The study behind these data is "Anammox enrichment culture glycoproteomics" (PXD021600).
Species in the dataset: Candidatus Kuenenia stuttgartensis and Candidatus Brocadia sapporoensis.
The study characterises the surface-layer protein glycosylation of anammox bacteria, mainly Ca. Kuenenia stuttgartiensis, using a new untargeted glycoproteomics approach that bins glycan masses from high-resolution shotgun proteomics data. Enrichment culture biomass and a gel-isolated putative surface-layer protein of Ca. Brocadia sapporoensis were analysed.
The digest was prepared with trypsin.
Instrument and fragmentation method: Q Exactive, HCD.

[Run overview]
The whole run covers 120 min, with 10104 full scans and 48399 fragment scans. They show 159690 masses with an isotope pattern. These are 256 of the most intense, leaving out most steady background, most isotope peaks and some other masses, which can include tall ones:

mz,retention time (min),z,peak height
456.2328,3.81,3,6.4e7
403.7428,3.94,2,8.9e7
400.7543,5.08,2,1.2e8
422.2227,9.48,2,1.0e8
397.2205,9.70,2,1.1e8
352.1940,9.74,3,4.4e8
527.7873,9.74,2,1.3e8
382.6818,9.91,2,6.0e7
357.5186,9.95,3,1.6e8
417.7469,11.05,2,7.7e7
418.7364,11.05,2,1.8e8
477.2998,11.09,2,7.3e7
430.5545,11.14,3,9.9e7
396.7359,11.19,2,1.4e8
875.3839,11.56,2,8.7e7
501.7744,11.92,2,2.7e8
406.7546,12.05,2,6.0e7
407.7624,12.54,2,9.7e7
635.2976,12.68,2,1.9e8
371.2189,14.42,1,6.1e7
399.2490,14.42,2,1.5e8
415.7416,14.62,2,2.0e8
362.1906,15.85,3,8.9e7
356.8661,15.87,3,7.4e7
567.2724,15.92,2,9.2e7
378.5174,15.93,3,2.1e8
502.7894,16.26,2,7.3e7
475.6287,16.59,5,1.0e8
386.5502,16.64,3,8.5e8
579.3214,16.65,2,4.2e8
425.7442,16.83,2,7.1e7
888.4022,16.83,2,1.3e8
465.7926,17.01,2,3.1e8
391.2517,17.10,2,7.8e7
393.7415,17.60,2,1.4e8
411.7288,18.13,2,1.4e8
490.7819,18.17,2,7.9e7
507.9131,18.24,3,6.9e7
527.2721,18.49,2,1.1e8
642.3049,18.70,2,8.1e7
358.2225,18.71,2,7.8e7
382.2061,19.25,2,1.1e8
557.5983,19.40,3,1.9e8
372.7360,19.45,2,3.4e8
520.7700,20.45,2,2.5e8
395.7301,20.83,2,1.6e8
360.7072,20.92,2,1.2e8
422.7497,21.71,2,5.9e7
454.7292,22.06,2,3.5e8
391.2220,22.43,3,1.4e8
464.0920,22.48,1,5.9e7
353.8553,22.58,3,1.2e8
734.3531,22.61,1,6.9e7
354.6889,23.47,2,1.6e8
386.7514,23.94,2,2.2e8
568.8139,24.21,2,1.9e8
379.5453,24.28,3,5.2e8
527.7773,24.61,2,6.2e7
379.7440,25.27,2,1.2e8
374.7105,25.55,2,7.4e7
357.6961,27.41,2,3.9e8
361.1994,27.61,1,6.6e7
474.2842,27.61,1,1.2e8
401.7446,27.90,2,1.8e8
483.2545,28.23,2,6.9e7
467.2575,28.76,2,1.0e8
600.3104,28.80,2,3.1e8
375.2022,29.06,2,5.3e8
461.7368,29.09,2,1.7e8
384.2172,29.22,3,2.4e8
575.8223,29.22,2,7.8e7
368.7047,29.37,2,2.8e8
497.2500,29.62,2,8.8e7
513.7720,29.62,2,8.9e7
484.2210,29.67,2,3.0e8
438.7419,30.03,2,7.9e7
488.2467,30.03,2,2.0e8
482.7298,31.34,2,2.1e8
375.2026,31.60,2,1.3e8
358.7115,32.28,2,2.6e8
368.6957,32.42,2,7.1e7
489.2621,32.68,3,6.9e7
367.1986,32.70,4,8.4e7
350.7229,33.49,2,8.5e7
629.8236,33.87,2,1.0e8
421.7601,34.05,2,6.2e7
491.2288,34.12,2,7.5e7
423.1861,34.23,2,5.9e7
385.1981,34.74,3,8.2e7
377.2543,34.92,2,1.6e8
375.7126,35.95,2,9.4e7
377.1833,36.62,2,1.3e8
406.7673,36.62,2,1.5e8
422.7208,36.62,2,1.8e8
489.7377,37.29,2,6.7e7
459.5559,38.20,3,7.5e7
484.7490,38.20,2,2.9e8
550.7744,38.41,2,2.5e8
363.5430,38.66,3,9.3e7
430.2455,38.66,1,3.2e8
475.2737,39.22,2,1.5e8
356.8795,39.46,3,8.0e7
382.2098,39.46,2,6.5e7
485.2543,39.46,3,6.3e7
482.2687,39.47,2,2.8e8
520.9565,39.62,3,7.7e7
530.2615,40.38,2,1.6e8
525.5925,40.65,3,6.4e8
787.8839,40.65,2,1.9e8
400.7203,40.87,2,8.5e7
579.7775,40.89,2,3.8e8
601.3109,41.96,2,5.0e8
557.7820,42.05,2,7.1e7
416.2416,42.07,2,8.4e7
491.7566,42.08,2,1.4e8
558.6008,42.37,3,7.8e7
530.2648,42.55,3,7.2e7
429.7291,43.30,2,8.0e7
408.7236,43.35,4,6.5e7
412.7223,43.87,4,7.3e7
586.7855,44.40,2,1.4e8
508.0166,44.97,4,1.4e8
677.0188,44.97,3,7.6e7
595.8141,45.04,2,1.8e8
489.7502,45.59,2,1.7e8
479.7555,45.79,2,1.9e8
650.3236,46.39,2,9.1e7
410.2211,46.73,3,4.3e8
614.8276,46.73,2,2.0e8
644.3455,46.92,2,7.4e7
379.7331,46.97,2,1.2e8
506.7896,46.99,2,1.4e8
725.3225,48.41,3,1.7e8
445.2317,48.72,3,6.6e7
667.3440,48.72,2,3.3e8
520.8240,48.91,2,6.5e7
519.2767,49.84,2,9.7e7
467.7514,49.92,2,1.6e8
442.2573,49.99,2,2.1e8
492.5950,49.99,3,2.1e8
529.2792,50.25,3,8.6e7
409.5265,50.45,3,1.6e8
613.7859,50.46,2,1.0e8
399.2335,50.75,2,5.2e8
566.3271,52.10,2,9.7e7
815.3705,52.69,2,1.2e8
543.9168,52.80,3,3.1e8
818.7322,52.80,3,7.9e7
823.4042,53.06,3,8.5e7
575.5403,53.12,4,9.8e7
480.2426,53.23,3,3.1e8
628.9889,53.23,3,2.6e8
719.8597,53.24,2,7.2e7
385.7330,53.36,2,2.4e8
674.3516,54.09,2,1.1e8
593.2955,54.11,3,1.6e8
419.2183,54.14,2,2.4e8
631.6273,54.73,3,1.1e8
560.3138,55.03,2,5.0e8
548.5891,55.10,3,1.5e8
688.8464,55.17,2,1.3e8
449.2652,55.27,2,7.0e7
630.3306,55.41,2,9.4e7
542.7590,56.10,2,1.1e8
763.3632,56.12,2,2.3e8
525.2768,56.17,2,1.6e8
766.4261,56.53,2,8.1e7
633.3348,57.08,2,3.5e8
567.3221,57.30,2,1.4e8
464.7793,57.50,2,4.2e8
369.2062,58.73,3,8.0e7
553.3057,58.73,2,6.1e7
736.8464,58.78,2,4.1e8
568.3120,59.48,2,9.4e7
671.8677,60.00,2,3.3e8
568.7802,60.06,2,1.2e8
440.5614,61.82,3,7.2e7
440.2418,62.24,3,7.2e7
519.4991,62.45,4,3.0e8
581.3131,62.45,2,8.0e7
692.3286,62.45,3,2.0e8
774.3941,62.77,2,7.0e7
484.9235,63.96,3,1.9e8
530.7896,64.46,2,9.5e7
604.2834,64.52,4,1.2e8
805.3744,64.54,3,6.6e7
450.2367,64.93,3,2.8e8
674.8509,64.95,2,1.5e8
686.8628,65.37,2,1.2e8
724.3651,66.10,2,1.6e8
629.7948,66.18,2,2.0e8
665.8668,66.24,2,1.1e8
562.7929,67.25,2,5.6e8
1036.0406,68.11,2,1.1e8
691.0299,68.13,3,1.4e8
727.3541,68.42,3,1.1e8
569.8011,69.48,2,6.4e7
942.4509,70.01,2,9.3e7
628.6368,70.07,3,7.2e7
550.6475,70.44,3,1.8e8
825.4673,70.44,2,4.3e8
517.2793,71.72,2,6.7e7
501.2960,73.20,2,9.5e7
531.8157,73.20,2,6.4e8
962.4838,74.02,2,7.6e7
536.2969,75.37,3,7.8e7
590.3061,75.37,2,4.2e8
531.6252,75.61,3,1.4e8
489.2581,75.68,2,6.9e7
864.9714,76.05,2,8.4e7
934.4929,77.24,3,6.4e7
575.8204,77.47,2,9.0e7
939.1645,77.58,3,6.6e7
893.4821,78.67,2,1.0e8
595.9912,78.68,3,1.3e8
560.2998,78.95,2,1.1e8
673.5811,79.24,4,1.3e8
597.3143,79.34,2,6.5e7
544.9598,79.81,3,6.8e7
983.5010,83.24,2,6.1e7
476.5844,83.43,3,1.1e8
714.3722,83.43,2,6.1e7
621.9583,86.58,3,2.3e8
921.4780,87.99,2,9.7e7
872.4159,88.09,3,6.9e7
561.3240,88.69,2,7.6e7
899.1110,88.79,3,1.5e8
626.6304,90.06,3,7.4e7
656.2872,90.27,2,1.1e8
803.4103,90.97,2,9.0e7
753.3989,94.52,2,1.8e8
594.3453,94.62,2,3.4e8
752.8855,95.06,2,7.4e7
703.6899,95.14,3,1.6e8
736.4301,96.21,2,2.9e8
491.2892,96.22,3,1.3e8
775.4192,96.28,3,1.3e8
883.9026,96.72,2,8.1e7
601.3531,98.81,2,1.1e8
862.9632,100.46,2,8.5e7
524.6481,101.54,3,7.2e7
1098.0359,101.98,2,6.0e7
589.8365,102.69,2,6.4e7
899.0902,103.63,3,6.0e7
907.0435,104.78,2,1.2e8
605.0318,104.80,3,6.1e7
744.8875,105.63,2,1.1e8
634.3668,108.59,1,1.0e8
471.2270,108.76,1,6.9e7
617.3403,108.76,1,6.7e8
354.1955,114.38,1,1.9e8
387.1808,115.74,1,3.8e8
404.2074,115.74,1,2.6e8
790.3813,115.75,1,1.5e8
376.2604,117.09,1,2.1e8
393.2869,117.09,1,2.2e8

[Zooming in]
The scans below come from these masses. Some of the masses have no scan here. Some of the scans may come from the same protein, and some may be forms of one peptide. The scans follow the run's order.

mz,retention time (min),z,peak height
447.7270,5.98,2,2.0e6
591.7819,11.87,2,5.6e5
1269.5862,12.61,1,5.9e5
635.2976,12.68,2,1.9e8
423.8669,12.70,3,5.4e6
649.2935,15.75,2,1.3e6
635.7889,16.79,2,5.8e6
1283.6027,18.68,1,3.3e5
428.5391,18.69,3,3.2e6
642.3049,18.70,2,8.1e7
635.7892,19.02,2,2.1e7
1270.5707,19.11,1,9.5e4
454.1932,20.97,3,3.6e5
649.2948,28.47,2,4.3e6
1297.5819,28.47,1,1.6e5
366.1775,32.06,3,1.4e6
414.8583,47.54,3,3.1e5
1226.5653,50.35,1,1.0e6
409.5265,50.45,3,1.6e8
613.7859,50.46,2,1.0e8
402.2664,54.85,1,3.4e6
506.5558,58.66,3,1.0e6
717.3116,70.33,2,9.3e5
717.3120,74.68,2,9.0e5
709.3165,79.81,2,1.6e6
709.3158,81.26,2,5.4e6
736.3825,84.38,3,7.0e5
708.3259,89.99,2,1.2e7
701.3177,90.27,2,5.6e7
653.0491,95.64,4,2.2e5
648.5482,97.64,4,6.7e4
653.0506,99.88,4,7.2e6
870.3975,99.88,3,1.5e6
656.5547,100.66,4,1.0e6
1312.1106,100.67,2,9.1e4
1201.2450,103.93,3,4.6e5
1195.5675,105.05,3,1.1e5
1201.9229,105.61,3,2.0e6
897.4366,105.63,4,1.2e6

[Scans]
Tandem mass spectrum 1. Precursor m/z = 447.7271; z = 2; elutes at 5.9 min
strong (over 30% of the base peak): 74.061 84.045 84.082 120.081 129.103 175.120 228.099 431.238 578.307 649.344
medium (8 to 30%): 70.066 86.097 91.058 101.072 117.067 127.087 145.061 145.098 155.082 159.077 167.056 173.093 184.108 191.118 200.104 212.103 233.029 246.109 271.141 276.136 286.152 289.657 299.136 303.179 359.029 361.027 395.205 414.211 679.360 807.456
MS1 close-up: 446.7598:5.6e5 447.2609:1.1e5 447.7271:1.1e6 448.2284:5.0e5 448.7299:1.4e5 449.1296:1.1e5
Top candidate: SGTAFQQR [firm, 99%]
Protein: Hydrazine synthase subunit alpha (kuste2861, Q1Q0T2, Kuenenia stuttgartiensis)
Identified fragments: y4 578.307, y5 649.344, y3 431.238, Imm-T 74.061, y1 175.120, b3-18 228.099, Imm-F 120.081, Imm-Q-17 84.045, internal TA-28 145.098, y2 303.179, b3 246.109, y7-18^2+ 395.205, b2 145.061, a2 117.067, y2-17 286.152, b4-18 299.136, internal TA-18 155.082, Imm-Q 101.072, internal TA 173.093, y3-17 414.211, internal FQ 276.136, y4^2+ 289.657, internal GT 159.077

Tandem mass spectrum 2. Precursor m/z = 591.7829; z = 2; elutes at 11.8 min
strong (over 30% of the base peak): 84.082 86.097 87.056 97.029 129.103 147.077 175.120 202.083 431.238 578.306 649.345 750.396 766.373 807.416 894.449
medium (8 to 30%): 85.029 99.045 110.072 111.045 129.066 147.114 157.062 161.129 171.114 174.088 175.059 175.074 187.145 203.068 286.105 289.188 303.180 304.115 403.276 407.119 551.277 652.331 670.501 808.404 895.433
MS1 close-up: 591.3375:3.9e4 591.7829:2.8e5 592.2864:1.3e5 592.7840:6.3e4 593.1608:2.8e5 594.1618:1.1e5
Against scan 1, the neutral mass is about 288.11 Da heavier. Shared peaks include scan 1's y1, y2, y3, y4 and y5.
Top candidate: SSNSGTAFQQR [firm, 99%]
Protein: Hydrazine synthase subunit alpha (kuste2861, Q1Q0T2, Kuenenia stuttgartiensis)
Identified fragments: Imm-N 87.056, y7 807.416, y5 649.345, y1 175.120, y4 578.306, y8 894.449, y6 750.396, a2 147.077, y3 431.238, b2 175.074, b2-18 157.062, y2 303.180

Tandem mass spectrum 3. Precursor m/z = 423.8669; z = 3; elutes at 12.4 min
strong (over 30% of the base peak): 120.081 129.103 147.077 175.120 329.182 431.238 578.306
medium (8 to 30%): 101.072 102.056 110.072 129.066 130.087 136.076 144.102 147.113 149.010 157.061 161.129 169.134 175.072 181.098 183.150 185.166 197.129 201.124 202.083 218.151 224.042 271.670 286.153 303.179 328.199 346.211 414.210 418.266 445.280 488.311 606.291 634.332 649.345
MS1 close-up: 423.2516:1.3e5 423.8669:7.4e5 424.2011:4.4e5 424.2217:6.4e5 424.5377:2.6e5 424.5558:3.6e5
Relative to scan 2, this peptide measures about 87.03 Da heavier. The peaks in common include scan 2's b2, y1, y2, y3, y4 and y5.
Top candidate: SSSNSGTAFQQR [firm, 99%]
Protein: Hydrazine synthase subunit alpha (kuste2861, Q1Q0T2, Kuenenia stuttgartiensis)
Identified fragments: Imm-F 120.081, y4 578.306, y3 431.238, y1 175.120, a2 147.077, y2 303.179, y5 649.345, b2 175.072, Imm-Q 101.072, b2-18 157.061, y3-17 414.210, y2-17 286.153

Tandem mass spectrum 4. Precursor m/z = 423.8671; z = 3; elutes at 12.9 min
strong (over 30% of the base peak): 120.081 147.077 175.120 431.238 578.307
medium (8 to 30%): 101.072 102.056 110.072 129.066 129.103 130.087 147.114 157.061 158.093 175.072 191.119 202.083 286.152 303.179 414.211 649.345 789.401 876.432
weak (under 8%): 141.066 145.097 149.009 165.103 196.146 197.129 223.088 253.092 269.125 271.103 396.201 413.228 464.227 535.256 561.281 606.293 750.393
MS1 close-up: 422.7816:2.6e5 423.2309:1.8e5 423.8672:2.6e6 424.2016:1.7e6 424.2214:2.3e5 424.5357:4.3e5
Same precursor as scan 3 and at about the same time. The peaks in common include that scan's b2, y1, y2, y3, y4 and y5.
Top candidate: SSSNSGTAFQQR [firm, 99%]
Protein: Hydrazine synthase subunit alpha (kuste2861, Q1Q0T2, Kuenenia stuttgartiensis)
Identified fragments: Imm-F 120.081, y4 578.307, y3 431.238, a2 147.077, y1 175.120, y2 303.179, y5 649.345, b2 175.072, internal SN 202.083, y2-17 286.152, y3-17 414.211, Imm-Q 101.072, b2-18 157.061, y7-18 789.401, y8-18 876.432, y1-17 158.093, y3-18 413.228, y4-17 561.281, y6 750.393

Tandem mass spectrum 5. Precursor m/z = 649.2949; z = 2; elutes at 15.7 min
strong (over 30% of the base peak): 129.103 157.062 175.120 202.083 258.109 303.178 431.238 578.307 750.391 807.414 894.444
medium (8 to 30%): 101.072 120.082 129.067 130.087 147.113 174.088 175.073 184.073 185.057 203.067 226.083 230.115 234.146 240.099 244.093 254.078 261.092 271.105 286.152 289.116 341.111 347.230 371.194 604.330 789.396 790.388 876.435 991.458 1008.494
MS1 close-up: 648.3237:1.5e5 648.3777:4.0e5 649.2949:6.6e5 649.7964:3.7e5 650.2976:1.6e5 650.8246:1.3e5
Compared with scan 4, the neutral mass is about 28.00 Da heavier. Shared peaks include scan 4's y1, y2, y3, y4 and y6. Moved by the same mass: scan 4's b2 to 203.067.
Top candidate: [Formyl]-SSSNSGTAFQQR [fair, 70%]; else S[Formyl]SSNSGTAFQQR [speculative, 5%]; else SS[Formyl]SNSGTAFQQR [speculative, 5%]; else other [speculative, 20%]
The site of the modification is ambiguous.
Protein: Hydrazine synthase subunit alpha (kuste2861, Q1Q0T2, Kuenenia stuttgartiensis)
Identified fragments, assuming the first: y7 807.414, y8 894.444, y4 578.307, y3 431.238, y1 175.120, y6 750.391, internal SN 202.083, y2 303.178, a2 175.073, b2 203.067, y2-17 286.152, y8-18 876.435, y9 1008.494, Imm-Q 101.072, internal SN-28 174.088, internal GTA 230.115, Imm-F 120.082, y7-18 789.396, internal SN-18 184.073, y7-17 790.388, internal SSN-18 271.105, y9-17 991.458, internal SSN 289.116, b2-18 185.057

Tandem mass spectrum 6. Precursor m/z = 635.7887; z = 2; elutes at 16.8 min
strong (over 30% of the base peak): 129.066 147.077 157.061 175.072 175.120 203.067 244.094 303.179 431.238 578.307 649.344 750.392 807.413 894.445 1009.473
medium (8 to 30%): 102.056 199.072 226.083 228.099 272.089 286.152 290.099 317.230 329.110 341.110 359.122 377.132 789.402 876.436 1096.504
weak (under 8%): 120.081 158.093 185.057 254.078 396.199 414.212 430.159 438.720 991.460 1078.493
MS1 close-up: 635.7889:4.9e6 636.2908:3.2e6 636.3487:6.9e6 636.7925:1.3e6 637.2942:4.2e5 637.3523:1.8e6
Compared with scan 4, this peptide measures about 0.98 Da heavier. Recurring here: scan 4's b2, y1, y2, y3, y4, y5 and y6.
Top candidate: SSSN[Deamidated]SGTAFQQR [firm, 99%]
Protein: Hydrazine synthase subunit alpha (kuste2861, Q1Q0T2, Kuenenia stuttgartiensis)
Identified fragments: b2 175.072, a2 147.077, y7 807.413, y5 649.344, y8 894.445, y4 578.307, b2-18 157.061, y1 175.120, y3 431.238, y6 750.392, internal SN[Deamidated] 203.067, b3-18 244.094, y9 1009.473, y2 303.179, y10 1096.504, internal SSN[Deamidated]-18 272.089, internal SSN[Deamidated] 290.099, y8-18 876.436, y2-17 286.152, b4-18 359.122, y7-18 789.402, b4 377.132, y8-18^2+ 438.720, y10-18 1078.493, y9-18 991.460, y1-17 158.093, y3-17 414.212, Imm-F 120.081, internal SN[Deamidated]-18 185.057

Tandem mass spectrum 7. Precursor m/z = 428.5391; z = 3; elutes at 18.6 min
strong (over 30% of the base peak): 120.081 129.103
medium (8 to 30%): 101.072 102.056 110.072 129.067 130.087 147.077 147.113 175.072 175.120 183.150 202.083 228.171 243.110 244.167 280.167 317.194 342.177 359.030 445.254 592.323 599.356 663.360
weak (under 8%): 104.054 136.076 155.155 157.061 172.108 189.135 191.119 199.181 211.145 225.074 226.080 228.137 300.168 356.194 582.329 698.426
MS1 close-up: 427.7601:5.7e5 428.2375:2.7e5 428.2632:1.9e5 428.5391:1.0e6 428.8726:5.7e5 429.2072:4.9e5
Relative to scan 4, this peptide measures about 14.02 Da heavier. Recurring here: that scan's b2. Shifted by that mass: scan 4's y1 to 189.135, y2 to 317.194, y3 to 445.254, y4 to 592.323, y5 to 663.360.
Top candidate: SSSNSGTAFQQR[Methyl] [good, 90%]
Protein: Hydrazine synthase subunit alpha (kuste2861, Q1Q0T2, Kuenenia stuttgartiensis)
Identified fragments: Imm-F 120.081, y3 445.254, y4 592.323, a2 147.077, Imm-Q 101.072, y2 317.194, y5 663.360, b2 175.072, y2-17 300.168, b2-18 157.061, y1-17 172.108, y1 189.135

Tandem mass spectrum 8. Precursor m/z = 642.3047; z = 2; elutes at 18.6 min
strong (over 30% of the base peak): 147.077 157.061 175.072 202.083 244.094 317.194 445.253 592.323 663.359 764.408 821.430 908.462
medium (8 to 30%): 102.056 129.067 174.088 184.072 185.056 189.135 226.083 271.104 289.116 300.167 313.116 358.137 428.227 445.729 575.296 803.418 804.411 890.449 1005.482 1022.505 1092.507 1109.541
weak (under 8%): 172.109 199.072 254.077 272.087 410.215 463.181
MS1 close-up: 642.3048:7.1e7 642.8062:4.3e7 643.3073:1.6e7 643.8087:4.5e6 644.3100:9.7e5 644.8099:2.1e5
The same neutral mass as scan 7, in a different charge state and at about the same time. Shared peaks include scan 7's b2, y1, y2, y3, y4 and y5.
Top candidate: SSSNSGTAFQQR[Methyl] [good, 90%]
Protein: Hydrazine synthase subunit alpha (kuste2861, Q1Q0T2, Kuenenia stuttgartiensis)
Identified fragments: y7 821.430, y5 663.359, y4 592.323, y8 908.462, b2 175.072, a2 147.077, internal SN 202.083, b2-18 157.061, y6 764.408, y3 445.253, b3-18 244.094, y2 317.194, y9 1022.505, y1 189.135, y2-17 300.167, internal SSN 289.116, y8-18 890.449, internal SN-28 174.088, y10 1109.541, y9-17 1005.482, internal SSN-18 271.104, y10-17 1092.507, y7-18 803.418, internal SN-18 184.072, b4-18 358.137, y3-17 428.227, y8-18^2+ 445.729, y4-17 575.296, y1-17 172.109, b5 463.181

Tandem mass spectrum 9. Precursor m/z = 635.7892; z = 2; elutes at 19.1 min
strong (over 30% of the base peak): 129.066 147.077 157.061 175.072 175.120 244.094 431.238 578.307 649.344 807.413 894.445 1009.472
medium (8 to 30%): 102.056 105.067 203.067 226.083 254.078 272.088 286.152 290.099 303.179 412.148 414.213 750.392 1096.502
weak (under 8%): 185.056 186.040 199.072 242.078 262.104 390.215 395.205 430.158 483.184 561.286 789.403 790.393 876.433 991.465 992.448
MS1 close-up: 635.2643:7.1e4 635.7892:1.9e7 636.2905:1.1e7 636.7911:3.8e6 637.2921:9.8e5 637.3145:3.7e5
Same precursor as scan 6, but 2 min later. Recurring here: that scan's y3, y4, y5, y6, y7, y8, y9 and y10.
Top candidate: SSSN[Deamidated]SGTAFQQR [firm, 99%]
Protein: Hydrazine synthase subunit alpha (kuste2861, Q1Q0T2, Kuenenia stuttgartiensis)
Identified fragments: y7 807.413, y5 649.344, y4 578.307, b2 175.072, a2 147.077, b2-18 157.061, y8 894.445, b3-18 244.094, y1 175.120, y9 1009.472, y3 431.238, y6 750.392, y2 303.179, internal SN[Deamidated] 203.067, y10 1096.502, internal SSN[Deamidated]-18 272.088, internal SSN[Deamidated] 290.099, y2-17 286.152, y3-17 414.213, y7-18 789.403, internal SN[Deamidated]-18 185.056, y4-17 561.286, y7-17 790.393, y8-18 876.433, b3 262.104, y9-17 992.448, y7-18^2+ 395.205, y9-18 991.465

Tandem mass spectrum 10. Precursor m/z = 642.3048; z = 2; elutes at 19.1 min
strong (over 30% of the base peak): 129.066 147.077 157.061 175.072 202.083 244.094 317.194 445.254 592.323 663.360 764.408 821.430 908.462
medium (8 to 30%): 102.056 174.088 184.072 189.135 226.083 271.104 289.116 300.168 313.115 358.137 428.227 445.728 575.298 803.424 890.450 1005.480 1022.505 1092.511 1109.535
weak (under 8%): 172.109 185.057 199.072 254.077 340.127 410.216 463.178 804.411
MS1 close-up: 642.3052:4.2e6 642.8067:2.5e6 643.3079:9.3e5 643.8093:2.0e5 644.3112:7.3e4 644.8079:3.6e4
The same precursor as scan 8 and at about the same time. Recurring here: that scan's y3, y4, y5, y6, y7, y8, y9 and y10.
Top candidate: SSSNSGTAFQQR[Methyl] [good, 90%]
Protein: Hydrazine synthase subunit alpha (kuste2861, Q1Q0T2, Kuenenia stuttgartiensis)
Identified fragments: y7 821.430, y5 663.360, y4 592.323, y8 908.462, a2 147.077, b2 175.072, internal SN 202.083, y3 445.254, b2-18 157.061, y6 764.408, b3-18 244.094, y2 317.194, y9 1022.505, y1 189.135, y2-17 300.168, internal SSN 289.116, y10 1109.535, internal SN-28 174.088, internal SSN-18 271.104, y8-18 890.450, internal SN-18 184.072, y9-17 1005.480, y10-17 1092.511, y3-17 428.227, y7-18 803.424, b4-18 358.137, y4-17 575.298, y8-18^2+ 445.728, y1-17 172.109, b5 463.178

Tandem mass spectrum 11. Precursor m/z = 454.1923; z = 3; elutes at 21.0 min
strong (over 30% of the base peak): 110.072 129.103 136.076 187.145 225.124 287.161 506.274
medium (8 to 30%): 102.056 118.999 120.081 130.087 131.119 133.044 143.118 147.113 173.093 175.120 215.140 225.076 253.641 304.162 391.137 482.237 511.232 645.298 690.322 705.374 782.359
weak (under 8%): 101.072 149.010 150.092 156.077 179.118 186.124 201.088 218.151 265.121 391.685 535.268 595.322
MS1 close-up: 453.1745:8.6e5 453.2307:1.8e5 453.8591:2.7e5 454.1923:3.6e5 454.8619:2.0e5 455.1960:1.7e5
Top candidate: IC[Carbamidomethyl]SGC[Carbamidomethyl]HYGSYR with an M+1 precursor [fair, 75%]; else other [speculative, 25%]
Protein: Hydrazine synthase subunit alpha (kuste2861, Q1Q0T2, Kuenenia stuttgartiensis), if the peptide is right
Identified fragments: Imm-Y 136.076, Imm-H 110.072, y1 175.120, Imm-C(cam) 133.044, y5 645.298, y4 482.237, y6 782.359, y6^2+ 391.685

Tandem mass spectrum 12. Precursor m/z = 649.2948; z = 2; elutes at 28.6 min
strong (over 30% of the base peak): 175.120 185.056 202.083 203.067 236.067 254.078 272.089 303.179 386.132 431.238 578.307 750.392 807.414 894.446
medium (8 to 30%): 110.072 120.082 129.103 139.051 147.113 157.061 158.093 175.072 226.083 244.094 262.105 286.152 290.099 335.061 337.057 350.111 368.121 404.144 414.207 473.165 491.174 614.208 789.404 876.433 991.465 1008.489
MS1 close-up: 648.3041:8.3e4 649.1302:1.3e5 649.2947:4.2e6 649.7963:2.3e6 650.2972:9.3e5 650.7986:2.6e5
Compared with scan 4, the neutral mass is about 28.00 Da heavier. Recurring here: that scan's y1, y2, y3, y4 and y6. Shifted by that mass: scan 4's b2 to 203.067.
Top candidate: [Formyl]-SSSNSGTAFQQR [good, 90%]
Protein: Hydrazine synthase subunit alpha (kuste2861, Q1Q0T2, Kuenenia stuttgartiensis)
Identified fragments: y7 807.414, y4 578.307, y8 894.446, y3 431.238, b3-18 272.089, y1 175.120, y2 303.179, internal SN 202.083, y6 750.392, b2-18 185.056, b4-18 386.132, b2 203.067, y9 1008.489, y2-17 286.152, b5 491.174, y9-17 991.465, b3 290.099, y8-18 876.433, a2 175.072, Imm-F 120.082, y3-17 414.207, y7-18 789.404, a3 262.105, y1-17 158.093, b5-18 473.165, b4 404.144

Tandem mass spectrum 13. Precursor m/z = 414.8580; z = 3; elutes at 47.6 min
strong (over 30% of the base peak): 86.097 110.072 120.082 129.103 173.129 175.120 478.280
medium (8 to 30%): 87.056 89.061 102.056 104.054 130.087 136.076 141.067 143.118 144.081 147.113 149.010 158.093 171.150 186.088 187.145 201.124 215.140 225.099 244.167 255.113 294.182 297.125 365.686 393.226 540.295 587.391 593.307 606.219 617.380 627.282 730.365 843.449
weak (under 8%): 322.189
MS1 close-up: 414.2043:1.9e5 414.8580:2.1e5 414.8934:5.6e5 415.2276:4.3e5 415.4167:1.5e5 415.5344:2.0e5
Top candidate: SHYDSP[Oxidation]FAFR [speculative, 20%]; else SH[Oxidation]YDSPFAFR [speculative, 10%]; else other [fair, 70%]
The site of the modification is ambiguous.
Protein: Hydrazine synthase subunit alpha (kuste2861, Q1Q0T2, Kuenenia stuttgartiensis), if the peptide is right
Identified fragments, assuming the first: Imm-F 120.082, Imm-H 110.072, y1 175.120, y3 393.226, b2 225.099, Imm-Y 136.076, y4 540.295, y1-17 158.093, y2 322.189

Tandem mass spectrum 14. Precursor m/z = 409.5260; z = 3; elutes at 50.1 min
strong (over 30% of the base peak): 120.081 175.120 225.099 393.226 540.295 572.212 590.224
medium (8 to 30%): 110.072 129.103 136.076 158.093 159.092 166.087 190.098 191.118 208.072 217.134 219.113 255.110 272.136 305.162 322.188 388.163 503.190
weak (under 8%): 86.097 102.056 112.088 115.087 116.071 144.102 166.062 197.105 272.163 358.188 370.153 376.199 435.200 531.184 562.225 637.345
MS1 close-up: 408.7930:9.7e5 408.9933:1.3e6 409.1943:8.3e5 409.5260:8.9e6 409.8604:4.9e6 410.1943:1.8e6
Top candidate: SHYDSPFAFR [firm, 99%]
Protein: Hydrazine synthase subunit alpha (kuste2861, Q1Q0T2, Kuenenia stuttgartiensis)
Identified fragments: Imm-F 120.081, y3 393.226, b2 225.099, y1 175.120, y4 540.295, b5 590.224, b5-18 572.212, y2 322.188, Imm-H 110.072, b4 503.190, internal FA-28 191.118, y2-17 305.162, b3 388.163, Imm-Y 136.076, y1-17 158.093, internal FA 219.113, a5 562.225, y5 637.345, a2 197.105, y3-17 376.199, b3-18 370.153, Imm-R-17 112.088

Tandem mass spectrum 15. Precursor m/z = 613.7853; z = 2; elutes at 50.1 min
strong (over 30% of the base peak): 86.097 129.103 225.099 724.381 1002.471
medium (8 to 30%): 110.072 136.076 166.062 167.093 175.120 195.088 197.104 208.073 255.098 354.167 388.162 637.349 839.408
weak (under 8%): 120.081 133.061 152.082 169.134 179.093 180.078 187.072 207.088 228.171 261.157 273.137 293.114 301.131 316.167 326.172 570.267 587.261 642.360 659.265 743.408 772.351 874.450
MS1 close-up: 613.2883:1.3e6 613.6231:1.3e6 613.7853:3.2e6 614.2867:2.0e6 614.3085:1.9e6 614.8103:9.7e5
Same neutral mass as scan 14, in a different charge state and at about the same time. Recurring here: that scan's b2, b3, y1 and y5.
Top candidate: SHYDSPFAFR [firm, 99%]
Protein: Hydrazine synthase subunit alpha (kuste2861, Q1Q0T2, Kuenenia stuttgartiensis)
Identified fragments: b2 225.099, y6 724.381, y8 1002.471, Imm-H 110.072, a2 197.104, y7 839.408, y1 175.120, Imm-Y 136.076, b3 388.162, y5 637.349, b2-18 207.088, Imm-F 120.081, y9^2+ 570.267, internal HY-28 273.137, internal HY 301.131, internal PFA 316.167

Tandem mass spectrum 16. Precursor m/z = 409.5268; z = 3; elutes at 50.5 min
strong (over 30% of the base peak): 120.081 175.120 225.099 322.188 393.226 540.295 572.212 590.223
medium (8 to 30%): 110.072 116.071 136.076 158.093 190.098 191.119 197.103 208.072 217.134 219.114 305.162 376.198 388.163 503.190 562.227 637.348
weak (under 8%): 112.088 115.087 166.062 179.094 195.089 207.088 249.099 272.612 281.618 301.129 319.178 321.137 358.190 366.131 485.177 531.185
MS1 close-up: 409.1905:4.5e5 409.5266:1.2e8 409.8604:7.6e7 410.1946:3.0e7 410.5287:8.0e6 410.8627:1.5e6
The same precursor as scan 14 and at about the same time. Shared peaks include scan 14's b3, b4, b5, y1, y2, y3, y4 and y5.
Top candidate: SHYDSPFAFR [firm, 99%]
Protein: Hydrazine synthase subunit alpha (kuste2861, Q1Q0T2, Kuenenia stuttgartiensis)
Identified fragments: y3 393.226, b2 225.099, y1 175.120, Imm-F 120.081, y4 540.295, b5 590.223, b5-18 572.212, y2 322.188, b4 503.190, internal FA-28 191.119, b3 388.163, y2-17 305.162, y1-17 158.093, Imm-H 110.072, internal FA 219.114, Imm-Y 136.076, y5 637.348, a5 562.227, y3-17 376.198, a2 197.103, Imm-R-17 112.088, internal HY 301.129, b2-18 207.088, y5^2+ 319.178, internal YDS 366.131, b4-18 485.177

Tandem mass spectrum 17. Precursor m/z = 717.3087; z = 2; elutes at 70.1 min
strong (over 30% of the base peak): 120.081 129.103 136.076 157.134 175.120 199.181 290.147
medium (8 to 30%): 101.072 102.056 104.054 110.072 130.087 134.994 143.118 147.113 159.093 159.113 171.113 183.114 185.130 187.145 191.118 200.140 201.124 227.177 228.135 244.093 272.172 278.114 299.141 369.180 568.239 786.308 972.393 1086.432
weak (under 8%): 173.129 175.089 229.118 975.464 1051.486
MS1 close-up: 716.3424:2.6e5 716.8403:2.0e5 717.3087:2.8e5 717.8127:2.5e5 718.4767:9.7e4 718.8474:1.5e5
Top candidate: ALYNWW[Dioxidation]YDDR [good, 85%]; else other [speculative, 15%]
Protein: Hydrazine synthase subunit alpha (kuste2861, Q1Q0T2, Kuenenia stuttgartiensis)
Identified fragments: Imm-Y 136.076, y1 175.120, y2 290.147, a2 157.134, y4 568.239, Imm-W 159.093, b2 185.130, internal YN 278.114, y5 786.308, y6 972.393, y7 1086.432

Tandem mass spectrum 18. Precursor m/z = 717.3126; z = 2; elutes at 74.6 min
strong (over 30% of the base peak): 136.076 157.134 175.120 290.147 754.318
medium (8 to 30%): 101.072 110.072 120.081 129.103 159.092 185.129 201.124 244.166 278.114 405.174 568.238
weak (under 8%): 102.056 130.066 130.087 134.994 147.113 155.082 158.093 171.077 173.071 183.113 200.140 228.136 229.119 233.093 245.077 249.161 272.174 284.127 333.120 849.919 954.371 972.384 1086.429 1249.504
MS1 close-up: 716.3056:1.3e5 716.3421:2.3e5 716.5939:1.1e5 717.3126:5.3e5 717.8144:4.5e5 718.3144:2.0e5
The same precursor as scan 17, but 4 min later. A modification may sit on another residue here, which would move the fragments between the two sites. Recurring here: scan 17's b2, y1, y2, y4, y6 and y7.
Top candidate: ALYNW[Dioxidation]WYDDR [good, 90%]
Protein: Hydrazine synthase subunit alpha (kuste2861, Q1Q0T2, Kuenenia stuttgartiensis)
Identified fragments: Imm-Y 136.076, a2 157.134, y2 290.147, y1 175.120, y5 754.318, b2 185.129, Imm-W 159.092, y4 568.238, internal YN 278.114, y3 405.174, y6 972.384, y7 1086.429, y6-18 954.371, y8 1249.504, y1-17 158.093, internal NW[Dioxidation] 333.120

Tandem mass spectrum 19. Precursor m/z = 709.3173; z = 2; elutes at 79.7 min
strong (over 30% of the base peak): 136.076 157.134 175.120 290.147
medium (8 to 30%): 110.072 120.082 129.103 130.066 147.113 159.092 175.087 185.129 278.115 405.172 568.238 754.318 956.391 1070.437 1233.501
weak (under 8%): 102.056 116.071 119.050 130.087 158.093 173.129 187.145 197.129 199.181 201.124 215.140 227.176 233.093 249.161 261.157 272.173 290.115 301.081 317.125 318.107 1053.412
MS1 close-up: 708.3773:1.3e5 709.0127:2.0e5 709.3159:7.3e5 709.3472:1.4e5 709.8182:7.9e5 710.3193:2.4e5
Relative to scan 17, this peptide measures about 15.98 Da lighter. The peaks in common include that scan's b2, y1, y2 and y4. Shifted by that mass: that scan's y6 to 956.391, y7 to 1070.437.
Top candidate: ALYNW[Oxidation]WYDDR [fair, 75%]; else other [speculative, 25%]
Protein: Hydrazine synthase subunit alpha (kuste2861, Q1Q0T2, Kuenenia stuttgartiensis), if the peptide is right
Identified fragments: Imm-Y 136.076, y2 290.147, a2 157.134, y1 175.120, y5 754.318, y4 568.238, b2 185.129, y7 1070.437, y6 956.391, Imm-W 159.092, y8 1233.501, y3 405.172, internal YN 278.115, y7-17 1053.412, internal NW[Oxidation] 317.125, y1-17 158.093

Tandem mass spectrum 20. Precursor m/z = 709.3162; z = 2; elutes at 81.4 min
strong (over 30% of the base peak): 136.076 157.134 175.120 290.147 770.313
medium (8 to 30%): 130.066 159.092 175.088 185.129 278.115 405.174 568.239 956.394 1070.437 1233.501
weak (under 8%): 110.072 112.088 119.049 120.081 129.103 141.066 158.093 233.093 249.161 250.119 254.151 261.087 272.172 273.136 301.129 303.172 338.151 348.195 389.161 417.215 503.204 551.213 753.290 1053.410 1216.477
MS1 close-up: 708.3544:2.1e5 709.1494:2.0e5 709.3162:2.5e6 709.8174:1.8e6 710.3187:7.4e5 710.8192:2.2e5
Against scan 17, this peptide measures about 15.99 Da lighter. The peaks in common include that scan's b2, y1, y2 and y4. Moved by the same mass: scan 17's y5 to 770.313, y6 to 956.394, y7 to 1070.437.
Top candidate: ALYNWW[Oxidation]YDDR [fair, 75%]; else other [speculative, 25%]
Protein: Hydrazine synthase subunit alpha (kuste2861, Q1Q0T2, Kuenenia stuttgartiensis), if the peptide is right
Identified fragments: Imm-Y 136.076, a2 157.134, y2 290.147, y1 175.120, y5 770.313, y6 956.394, b2 185.129, y4 568.239, y7 1070.437, internal YN 278.115, Imm-W 159.092, y8 1233.501, y3 405.174, y7-17 1053.410, internal YN-28 250.119, internal WW[Oxidation] 389.161, b3 348.195, internal NW-28 273.136, y1-17 158.093, internal NWW[Oxidation] 503.204, y8-17 1216.477, internal NW 301.129, y4-17 551.213, y5-17 753.290, Imm-R-17 112.088

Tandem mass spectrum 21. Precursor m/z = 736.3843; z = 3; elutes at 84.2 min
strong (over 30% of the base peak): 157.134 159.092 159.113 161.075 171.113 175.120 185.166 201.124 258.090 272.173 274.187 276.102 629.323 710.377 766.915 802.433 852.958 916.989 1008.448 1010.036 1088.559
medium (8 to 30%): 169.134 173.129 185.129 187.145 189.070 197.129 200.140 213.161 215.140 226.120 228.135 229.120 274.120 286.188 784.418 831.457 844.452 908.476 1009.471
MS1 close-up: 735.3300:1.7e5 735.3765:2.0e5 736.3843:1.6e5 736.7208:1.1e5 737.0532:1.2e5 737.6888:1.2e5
Top candidate: GMSVQTALTWAYLRPYHGR [firm, 99%]
Protein: Hydrazine synthase subunit alpha (kuste2861, Q1Q0T2, Kuenenia stuttgartiensis)
Identified fragments: y1 175.120, y14^2+ 852.958, Imm-W 159.092, y15^2+ 916.989, y13^2+ 802.433, y11^2+ 710.377, b3 276.102, b3-18 258.090, y5 629.323, y17^2+ 1010.036, y12^2+ 766.915, a2 161.075, internal AL-28 157.134, internal LT-28 187.145, y15-17^2+ 908.476, internal VQ 228.135, b2 189.070, internal LT 215.140, internal AL 185.129, internal VQ-28 200.140, internal LT-18 197.129, y14-17^2+ 844.452

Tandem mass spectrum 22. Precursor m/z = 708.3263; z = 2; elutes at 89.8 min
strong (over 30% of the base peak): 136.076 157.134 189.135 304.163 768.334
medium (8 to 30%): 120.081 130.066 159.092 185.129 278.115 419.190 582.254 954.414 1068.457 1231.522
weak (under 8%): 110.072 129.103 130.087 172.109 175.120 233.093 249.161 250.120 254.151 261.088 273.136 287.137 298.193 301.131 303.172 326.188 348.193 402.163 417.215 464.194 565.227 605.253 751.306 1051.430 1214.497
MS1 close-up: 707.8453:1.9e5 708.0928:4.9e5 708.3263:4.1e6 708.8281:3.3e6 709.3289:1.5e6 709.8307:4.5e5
Against scan 17, the neutral mass is about 17.96 Da lighter. The peaks in common include that scan's b2. Moved by the same mass: scan 17's y5 to 768.334, y6 to 954.414, y7 to 1068.457.
Top candidate: ALYNWWYDDR[Methyl] [fair, 80%]; else ALYNWWYDD[Methyl]R [speculative, 5%]
The site of the modification is ambiguous.
Protein: Hydrazine synthase subunit alpha (kuste2861, Q1Q0T2, Kuenenia stuttgartiensis)
Identified fragments, assuming the first: Imm-Y 136.076, y2 304.163, a2 157.134, y1 189.135, y5 768.334, y4 582.254, Imm-W 159.092, b2 185.129, y6 954.414, internal YN 278.115, y7 1068.457, y8 1231.522, y3 419.190, internal NW-28 273.136, y1-17 172.109, y2-17 287.137, internal YN-28 250.120, internal NW 301.131, y7-17 1051.430, y4-17 565.227, y5-17 751.306, y3-17 402.163, internal YNW 464.194, b3 348.193, y8-17 1214.497

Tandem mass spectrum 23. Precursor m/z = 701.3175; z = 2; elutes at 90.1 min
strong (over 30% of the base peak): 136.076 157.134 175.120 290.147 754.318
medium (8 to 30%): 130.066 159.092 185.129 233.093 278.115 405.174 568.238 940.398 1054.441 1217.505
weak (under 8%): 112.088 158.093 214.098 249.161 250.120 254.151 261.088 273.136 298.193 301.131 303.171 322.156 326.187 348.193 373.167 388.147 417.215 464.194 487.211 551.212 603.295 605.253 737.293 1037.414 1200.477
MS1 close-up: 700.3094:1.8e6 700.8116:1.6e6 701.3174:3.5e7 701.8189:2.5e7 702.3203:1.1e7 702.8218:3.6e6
Against scan 17, the neutral mass is about 31.98 Da lighter. Recurring here: that scan's b2, y1, y2 and y4. Shifted by that mass: that scan's y5 to 754.318, y6 to 940.398, y7 to 1054.441.
Top candidate: ALYNWWYDDR [firm, 99%]
Protein: Hydrazine synthase subunit alpha (kuste2861, Q1Q0T2, Kuenenia stuttgartiensis)
Identified fragments: Imm-Y 136.076, y2 290.147, a2 157.134, y1 175.120, y5 754.318, y4 568.238, b2 185.129, y6 940.398, internal YN 278.115, Imm-W 159.092, y7 1054.441, y8 1217.505, y3 405.174, internal NW 301.131, y7-17 1037.414, internal NW-28 273.136, internal YN-28 250.120, y1-17 158.093, y4-17 551.212, internal YNW 464.194, y8-17 1200.477, y5-17 737.293, b3 348.193, y3-17 388.147, Imm-R-17 112.088, internal NWW 487.211, internal WW 373.167

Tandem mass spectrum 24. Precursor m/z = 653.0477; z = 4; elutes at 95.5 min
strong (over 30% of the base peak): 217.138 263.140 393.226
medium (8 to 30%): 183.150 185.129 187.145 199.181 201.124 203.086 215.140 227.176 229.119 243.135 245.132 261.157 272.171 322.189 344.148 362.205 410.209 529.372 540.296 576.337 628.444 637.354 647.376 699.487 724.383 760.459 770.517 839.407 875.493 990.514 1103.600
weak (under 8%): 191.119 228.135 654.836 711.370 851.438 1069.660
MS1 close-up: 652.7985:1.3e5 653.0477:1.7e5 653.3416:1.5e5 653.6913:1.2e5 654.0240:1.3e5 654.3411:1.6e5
Against scan 16, the neutral mass is about 1382.60 Da heavier. Shared peaks include scan 16's y2, y3, y4 and y5.
Top candidate: ALYNWWYDDRSHYDSPFAFR [good, 90%]
Protein: Hydrazine synthase subunit alpha (kuste2861, Q1Q0T2, Kuenenia stuttgartiensis)
Identified fragments: y3 393.226, y4 540.296, y5 637.354, y6 724.383, b2 185.129, y2 322.189, y7 839.407

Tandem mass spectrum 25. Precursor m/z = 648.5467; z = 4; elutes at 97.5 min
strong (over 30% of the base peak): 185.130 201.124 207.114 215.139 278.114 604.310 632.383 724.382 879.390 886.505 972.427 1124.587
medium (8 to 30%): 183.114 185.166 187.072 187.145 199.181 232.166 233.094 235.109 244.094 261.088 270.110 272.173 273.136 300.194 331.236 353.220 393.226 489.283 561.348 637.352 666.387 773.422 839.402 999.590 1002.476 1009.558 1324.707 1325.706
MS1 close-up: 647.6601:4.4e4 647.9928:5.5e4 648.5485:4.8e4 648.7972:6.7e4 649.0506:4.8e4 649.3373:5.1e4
Top candidate: ALYNWWYD[Dehydrated]DRSHYDSPFAFR [speculative, 20%]; else ALYNWWYDD[Dehydrated]RSHYDSPFAFR [speculative, 20%]; else other [tentative, 60%]
The site of the modification is ambiguous.
Protein: Hydrazine synthase subunit alpha (kuste2861, Q1Q0T2, Kuenenia stuttgartiensis), if the peptide is right
Identified fragments, assuming the first: y6 724.382, y14^2+ 879.390, y15^2+ 972.427, b2 185.130, y5 637.352, y8 1002.476, y3 393.226, y7 839.402

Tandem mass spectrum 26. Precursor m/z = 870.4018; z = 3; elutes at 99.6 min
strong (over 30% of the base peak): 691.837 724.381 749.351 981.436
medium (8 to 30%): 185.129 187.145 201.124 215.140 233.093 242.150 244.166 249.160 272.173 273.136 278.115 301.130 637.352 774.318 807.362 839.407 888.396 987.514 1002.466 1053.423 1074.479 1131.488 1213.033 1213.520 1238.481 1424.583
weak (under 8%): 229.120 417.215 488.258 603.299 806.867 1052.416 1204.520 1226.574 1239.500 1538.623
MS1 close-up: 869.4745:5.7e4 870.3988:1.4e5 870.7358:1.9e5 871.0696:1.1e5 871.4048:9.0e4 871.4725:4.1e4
The same neutral mass as scan 24, at another charge, but 4 min later. Shared peaks include scan 24's b2, y5, y6 and y7.
Top candidate: ALYNWWYDDRSHYDSPFAFR [good, 90%]
Protein: Hydrazine synthase subunit alpha (kuste2861, Q1Q0T2, Kuenenia stuttgartiensis)
Identified fragments: y6 724.381, y15^2+ 981.436, y12^2+ 749.351, y11^2+ 691.837, internal YN 278.115, y14^2+ 888.396, b2 185.129, y16^2+ 1074.479, y17^2+ 1131.488, y8 1002.466, y7 839.407, y18^2+ 1213.033, y5 637.352, y13^2+ isotope 807.362, internal NW-28 273.136, internal NW 301.130, y13^2+ 806.867, y18-17^2+ 1204.520, y10 1226.574

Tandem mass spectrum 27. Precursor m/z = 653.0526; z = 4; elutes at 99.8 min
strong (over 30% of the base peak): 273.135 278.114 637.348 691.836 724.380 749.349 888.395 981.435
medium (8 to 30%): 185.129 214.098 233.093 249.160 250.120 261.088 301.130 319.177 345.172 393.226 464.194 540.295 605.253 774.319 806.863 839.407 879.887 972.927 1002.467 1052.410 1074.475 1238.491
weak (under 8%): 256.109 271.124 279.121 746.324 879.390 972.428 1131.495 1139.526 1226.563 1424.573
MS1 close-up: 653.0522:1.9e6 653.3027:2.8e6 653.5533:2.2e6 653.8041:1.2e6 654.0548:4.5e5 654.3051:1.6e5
The same neutral mass as scan 26, at another charge and at about the same time. The peaks in common include that scan's y10, y11^2+, y12^2+, y13^2+, y14^2+, y15^2+, y16^2+ and y17^2+.
Top candidate: ALYNWWYDDRSHYDSPFAFR [firm, 99%]
Protein: Hydrazine synthase subunit alpha (kuste2861, Q1Q0T2, Kuenenia stuttgartiensis)
Identified fragments: y6 724.380, y14^2+ 888.395, y15^2+ 981.435, y12^2+ 749.349, internal YN 278.114, internal NW-28 273.135, y5 637.348, y11^2+ 691.836, y7 839.407, b2 185.129, y16^2+ 1074.475, y8 1002.467, y13^2+ 806.863, y4 540.295, y3 393.226, internal NW 301.130, y5^2+ 319.177, y15-17^2+ 972.927, internal YNW 464.194, y14-17^2+ 879.887, internal YN-28 250.120, y10 1226.563, y14-18^2+ 879.390, y15-18^2+ 972.428, y9 1139.526, y17^2+ 1131.495

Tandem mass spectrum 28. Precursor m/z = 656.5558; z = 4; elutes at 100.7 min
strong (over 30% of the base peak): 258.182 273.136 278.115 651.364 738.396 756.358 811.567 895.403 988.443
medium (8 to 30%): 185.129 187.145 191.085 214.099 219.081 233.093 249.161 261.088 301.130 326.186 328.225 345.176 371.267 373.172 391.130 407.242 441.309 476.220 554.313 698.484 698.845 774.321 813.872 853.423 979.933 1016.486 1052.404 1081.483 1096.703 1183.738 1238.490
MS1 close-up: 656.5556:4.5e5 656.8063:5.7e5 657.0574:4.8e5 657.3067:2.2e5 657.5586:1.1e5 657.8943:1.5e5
Relative to scan 26, this peptide measures about 14.01 Da heavier. Shared peaks include that scan's b2. Shifted by that mass, divided by the ion's charge: that scan's y5 to 651.364, y6 to 738.396, y7 to 853.423, y8 to 1016.486, y11^2+ to 698.845.
Top candidate: ALYNWWYDDRSHYDSPFAFR[Methyl] [good, 85%]; else other [speculative, 15%]
Protein: Hydrazine synthase subunit alpha (kuste2861, Q1Q0T2, Kuenenia stuttgartiensis)
Identified fragments: y6 738.396, y14^2+ 895.403, y15^2+ 988.443, internal YN 278.115, y12^2+ 756.358, y5 651.364, internal NW-28 273.136, b2 185.129, y11^2+ 698.845, y7 853.423, y13^2+ 813.872, y8 1016.486, y16^2+ 1081.483, y4 554.313, y3 407.242, y5^2+ 326.186, internal NW 301.130, y15-17^2+ 979.933

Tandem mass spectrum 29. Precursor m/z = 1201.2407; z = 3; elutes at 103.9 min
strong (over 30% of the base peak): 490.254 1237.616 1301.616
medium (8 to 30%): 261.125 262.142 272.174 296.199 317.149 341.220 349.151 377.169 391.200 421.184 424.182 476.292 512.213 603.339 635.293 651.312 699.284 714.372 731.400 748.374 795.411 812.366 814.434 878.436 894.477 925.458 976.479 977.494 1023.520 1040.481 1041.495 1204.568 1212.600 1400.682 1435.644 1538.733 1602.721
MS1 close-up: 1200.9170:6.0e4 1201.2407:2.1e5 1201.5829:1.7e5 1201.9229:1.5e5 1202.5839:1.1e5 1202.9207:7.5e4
Top candidate: GIIGYQYVESDGSTVTSQLSDVPYYM[Oxidation]QILDDK with an M+1 precursor [good, 85%]; else other [speculative, 15%]
Protein: Hydrazine synthase subunit alpha (kuste2861, Q1Q0T2, Kuenenia stuttgartiensis)
Identified fragments: y10 1301.616, y10-64 1237.616, y4 490.254, y2 262.142, y10^2+ 651.312, y3 377.169, y8 1041.495, internal PYYM[Oxidation]Q 699.284, internal PYYM[Oxidation]QI 812.366, internal PY 261.125, y8-64 977.494, y7 878.436, internal QYV 391.200, b8 894.477, y5 603.339, y6 731.400, b4 341.220, b7 795.411, y7-64 814.434, y9 1204.568, internal TSQ 317.149, y6-17 714.372, y11 1400.682, internal GYQ 349.151, b9 1023.520

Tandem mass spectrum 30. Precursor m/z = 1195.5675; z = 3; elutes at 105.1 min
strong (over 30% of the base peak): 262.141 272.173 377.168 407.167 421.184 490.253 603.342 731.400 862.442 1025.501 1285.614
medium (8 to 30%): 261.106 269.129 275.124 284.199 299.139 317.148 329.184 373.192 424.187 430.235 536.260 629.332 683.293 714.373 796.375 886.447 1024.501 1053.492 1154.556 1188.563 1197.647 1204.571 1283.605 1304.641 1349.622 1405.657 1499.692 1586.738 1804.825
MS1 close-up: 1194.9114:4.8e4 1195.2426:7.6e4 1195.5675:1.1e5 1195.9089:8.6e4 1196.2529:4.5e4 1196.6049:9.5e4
Top candidate: GIIGYQYVESDGSTVTSQLSDVPYYMQILDDK [good, 90%]
Protein: Hydrazine synthase subunit alpha (kuste2861, Q1Q0T2, Kuenenia stuttgartiensis)
Identified fragments: y10 1285.614, y4 490.253, y2 262.141, y7 862.442, y3 377.168, y5 603.342, y8 1025.501, y6 731.400, internal PYYMQ 683.293, y6-17 714.373, y13 1586.738, internal PYY 424.187, internal PYYMQI 796.375, internal TSQ 317.148, internal TSQ-18 299.139, internal SQL 329.184, b3 284.199, y9 1188.563, y12 1499.692, internal MQI 373.192

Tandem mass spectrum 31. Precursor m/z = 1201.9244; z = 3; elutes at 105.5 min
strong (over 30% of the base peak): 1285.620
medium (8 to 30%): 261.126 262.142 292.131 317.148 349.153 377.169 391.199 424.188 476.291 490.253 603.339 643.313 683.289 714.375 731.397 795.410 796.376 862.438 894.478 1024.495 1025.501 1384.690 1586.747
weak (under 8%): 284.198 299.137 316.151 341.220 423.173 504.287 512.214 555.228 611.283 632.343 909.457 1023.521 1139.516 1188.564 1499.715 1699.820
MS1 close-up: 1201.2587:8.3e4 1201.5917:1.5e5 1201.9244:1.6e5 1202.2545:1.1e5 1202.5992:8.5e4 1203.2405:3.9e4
Top candidate: GIIGYQYVESDGSTVTSQLSDVP[Oxidation]YYMQILDDK with an M+3 precursor [good, 90%]
Protein: Hydrazine synthase subunit alpha (kuste2861, Q1Q0T2, Kuenenia stuttgartiensis)
Identified fragments: y8 1025.501, y4 490.253, y7 862.438, y2 262.142, y5 603.339, y3 377.169, y6 731.397, b8 894.478, internal QYV 391.199, internal GYQ 349.153, y6-17 714.375, internal TSQ 317.148, a5 476.291, b7 795.410, y9 1188.564, b5 504.287, internal YMQ 423.173, b4 341.220, b9 1023.521, b3 284.198, internal GYQY 512.214, internal VES 316.151, internal TSQ-18 299.137, b6 632.343

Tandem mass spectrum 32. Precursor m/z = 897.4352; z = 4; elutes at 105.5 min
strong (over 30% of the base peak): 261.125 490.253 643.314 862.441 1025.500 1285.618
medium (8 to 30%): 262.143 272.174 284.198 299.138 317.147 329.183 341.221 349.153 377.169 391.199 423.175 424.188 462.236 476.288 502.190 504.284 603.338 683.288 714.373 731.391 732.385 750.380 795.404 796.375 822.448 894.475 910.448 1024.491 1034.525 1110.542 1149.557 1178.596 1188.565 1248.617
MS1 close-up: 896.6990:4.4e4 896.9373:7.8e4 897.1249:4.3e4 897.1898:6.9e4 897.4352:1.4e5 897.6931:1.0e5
Top candidate: GIIGYQYVESDGSTVTSQLSDVPYYMQILDDK with an M+2 precursor [good, 85%]; else other [speculative, 15%]
Protein: Hydrazine synthase subunit alpha (kuste2861, Q1Q0T2, Kuenenia stuttgartiensis)
Identified fragments: y10 1285.618, y8 1025.500, y7 862.441, y10^2+ 643.314, internal PY 261.125, y4 490.253, internal PYY 424.188, y3 377.169, y5 603.338, internal PYYMQI 796.375, y2 262.143, internal PYYMQ 683.288, y6 731.391, y9 1188.565, y6-17 714.373, internal QYV 391.199, b7 795.404, b8 894.475, internal TSQ-18 299.138, internal GYQ 349.153, internal IGYQ 462.236, b10 1110.542, a5 476.288, b3 284.198, b4 341.221, internal TSQ 317.147, b5 504.284, internal SQL 329.183

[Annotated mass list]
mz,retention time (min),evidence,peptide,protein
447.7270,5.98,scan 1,SGTAFQQR,kuste2861
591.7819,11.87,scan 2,SSNSGTAFQQR,kuste2861
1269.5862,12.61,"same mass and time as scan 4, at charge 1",SSSNSGTAFQQR,kuste2861
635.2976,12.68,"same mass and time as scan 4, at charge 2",SSSNSGTAFQQR,kuste2861
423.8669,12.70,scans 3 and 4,SSSNSGTAFQQR,kuste2861
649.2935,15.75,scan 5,[Formyl]-SSSNSGTAFQQR (site uncertain),kuste2861
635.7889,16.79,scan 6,SSSN[Deamidated]SGTAFQQR,kuste2861
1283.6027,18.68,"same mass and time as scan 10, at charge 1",SSSNSGTAFQQR[Methyl],kuste2861
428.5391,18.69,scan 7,SSSNSGTAFQQR[Methyl],kuste2861
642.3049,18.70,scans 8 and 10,SSSNSGTAFQQR[Methyl],kuste2861
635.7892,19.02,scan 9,SSSN[Deamidated]SGTAFQQR,kuste2861
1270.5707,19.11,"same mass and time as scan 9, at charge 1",SSSN[Deamidated]SGTAFQQR,kuste2861
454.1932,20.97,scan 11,IC[Carbamidomethyl]SGC[Carbamidomethyl]HYGSYR with an M+1 precursor (uncertain),"kuste2861, if the peptide is right"
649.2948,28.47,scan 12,[Formyl]-SSSNSGTAFQQR,kuste2861
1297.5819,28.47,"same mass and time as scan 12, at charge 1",[Formyl]-SSSNSGTAFQQR,kuste2861
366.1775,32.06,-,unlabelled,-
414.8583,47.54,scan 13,SHYDSP[Oxidation]FAFR (only a guess),"kuste2861, if the peptide is right"
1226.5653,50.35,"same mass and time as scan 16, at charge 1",SHYDSPFAFR,kuste2861
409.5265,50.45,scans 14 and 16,SHYDSPFAFR,kuste2861
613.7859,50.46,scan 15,SHYDSPFAFR,kuste2861
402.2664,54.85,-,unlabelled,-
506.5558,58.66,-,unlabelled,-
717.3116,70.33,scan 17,ALYNWW[Dioxidation]YDDR,kuste2861
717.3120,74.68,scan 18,ALYNW[Dioxidation]WYDDR,kuste2861
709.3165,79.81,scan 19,ALYNW[Oxidation]WYDDR (uncertain),"kuste2861, if the peptide is right"
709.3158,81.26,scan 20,ALYNWW[Oxidation]YDDR (uncertain),"kuste2861, if the peptide is right"
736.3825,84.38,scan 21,GMSVQTALTWAYLRPYHGR,kuste2861
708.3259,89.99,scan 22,ALYNWWYDDR[Methyl] (site uncertain),kuste2861
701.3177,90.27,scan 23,ALYNWWYDDR,kuste2861
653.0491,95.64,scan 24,ALYNWWYDDRSHYDSPFAFR,kuste2861
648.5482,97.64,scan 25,ALYNWWYD[Dehydrated]DRSHYDSPFAFR (only a guess),"kuste2861, if the peptide is right"
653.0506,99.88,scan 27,ALYNWWYDDRSHYDSPFAFR,kuste2861
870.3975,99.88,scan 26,ALYNWWYDDRSHYDSPFAFR,kuste2861
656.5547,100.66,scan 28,ALYNWWYDDRSHYDSPFAFR[Methyl],kuste2861
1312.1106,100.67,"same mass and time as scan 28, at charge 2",ALYNWWYDDRSHYDSPFAFR[Methyl],kuste2861
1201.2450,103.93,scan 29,GIIGYQYVESDGSTVTSQLSDVPYYM[Oxidation]QILDDK with an M+1 precursor,kuste2861
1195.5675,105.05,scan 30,GIIGYQYVESDGSTVTSQLSDVPYYMQILDDK,kuste2861
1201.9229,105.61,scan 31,GIIGYQYVESDGSTVTSQLSDVP[Oxidation]YYMQILDDK with an M+3 precursor,kuste2861
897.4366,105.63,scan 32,GIIGYQYVESDGSTVTSQLSDVPYYMQILDDK with an M+2 precursor,kuste2861

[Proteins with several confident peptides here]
- Scans 1, 2, 3, 4, 5, 6, 7, 8, 9, 10, 12, 14, 15, 16, 17, 18, 21, 22, 23, 24, 26, 27, 28, 29, 30, 31 and 32: 8 peptides of Hydrazine synthase subunit alpha (kuste2861, Q1Q0T2, Kuenenia stuttgartiensis). These scans cover residues 519-581 and 603-622 of its 809 residues. Scans 11, 13, 19, 20 and 25 may belong here too.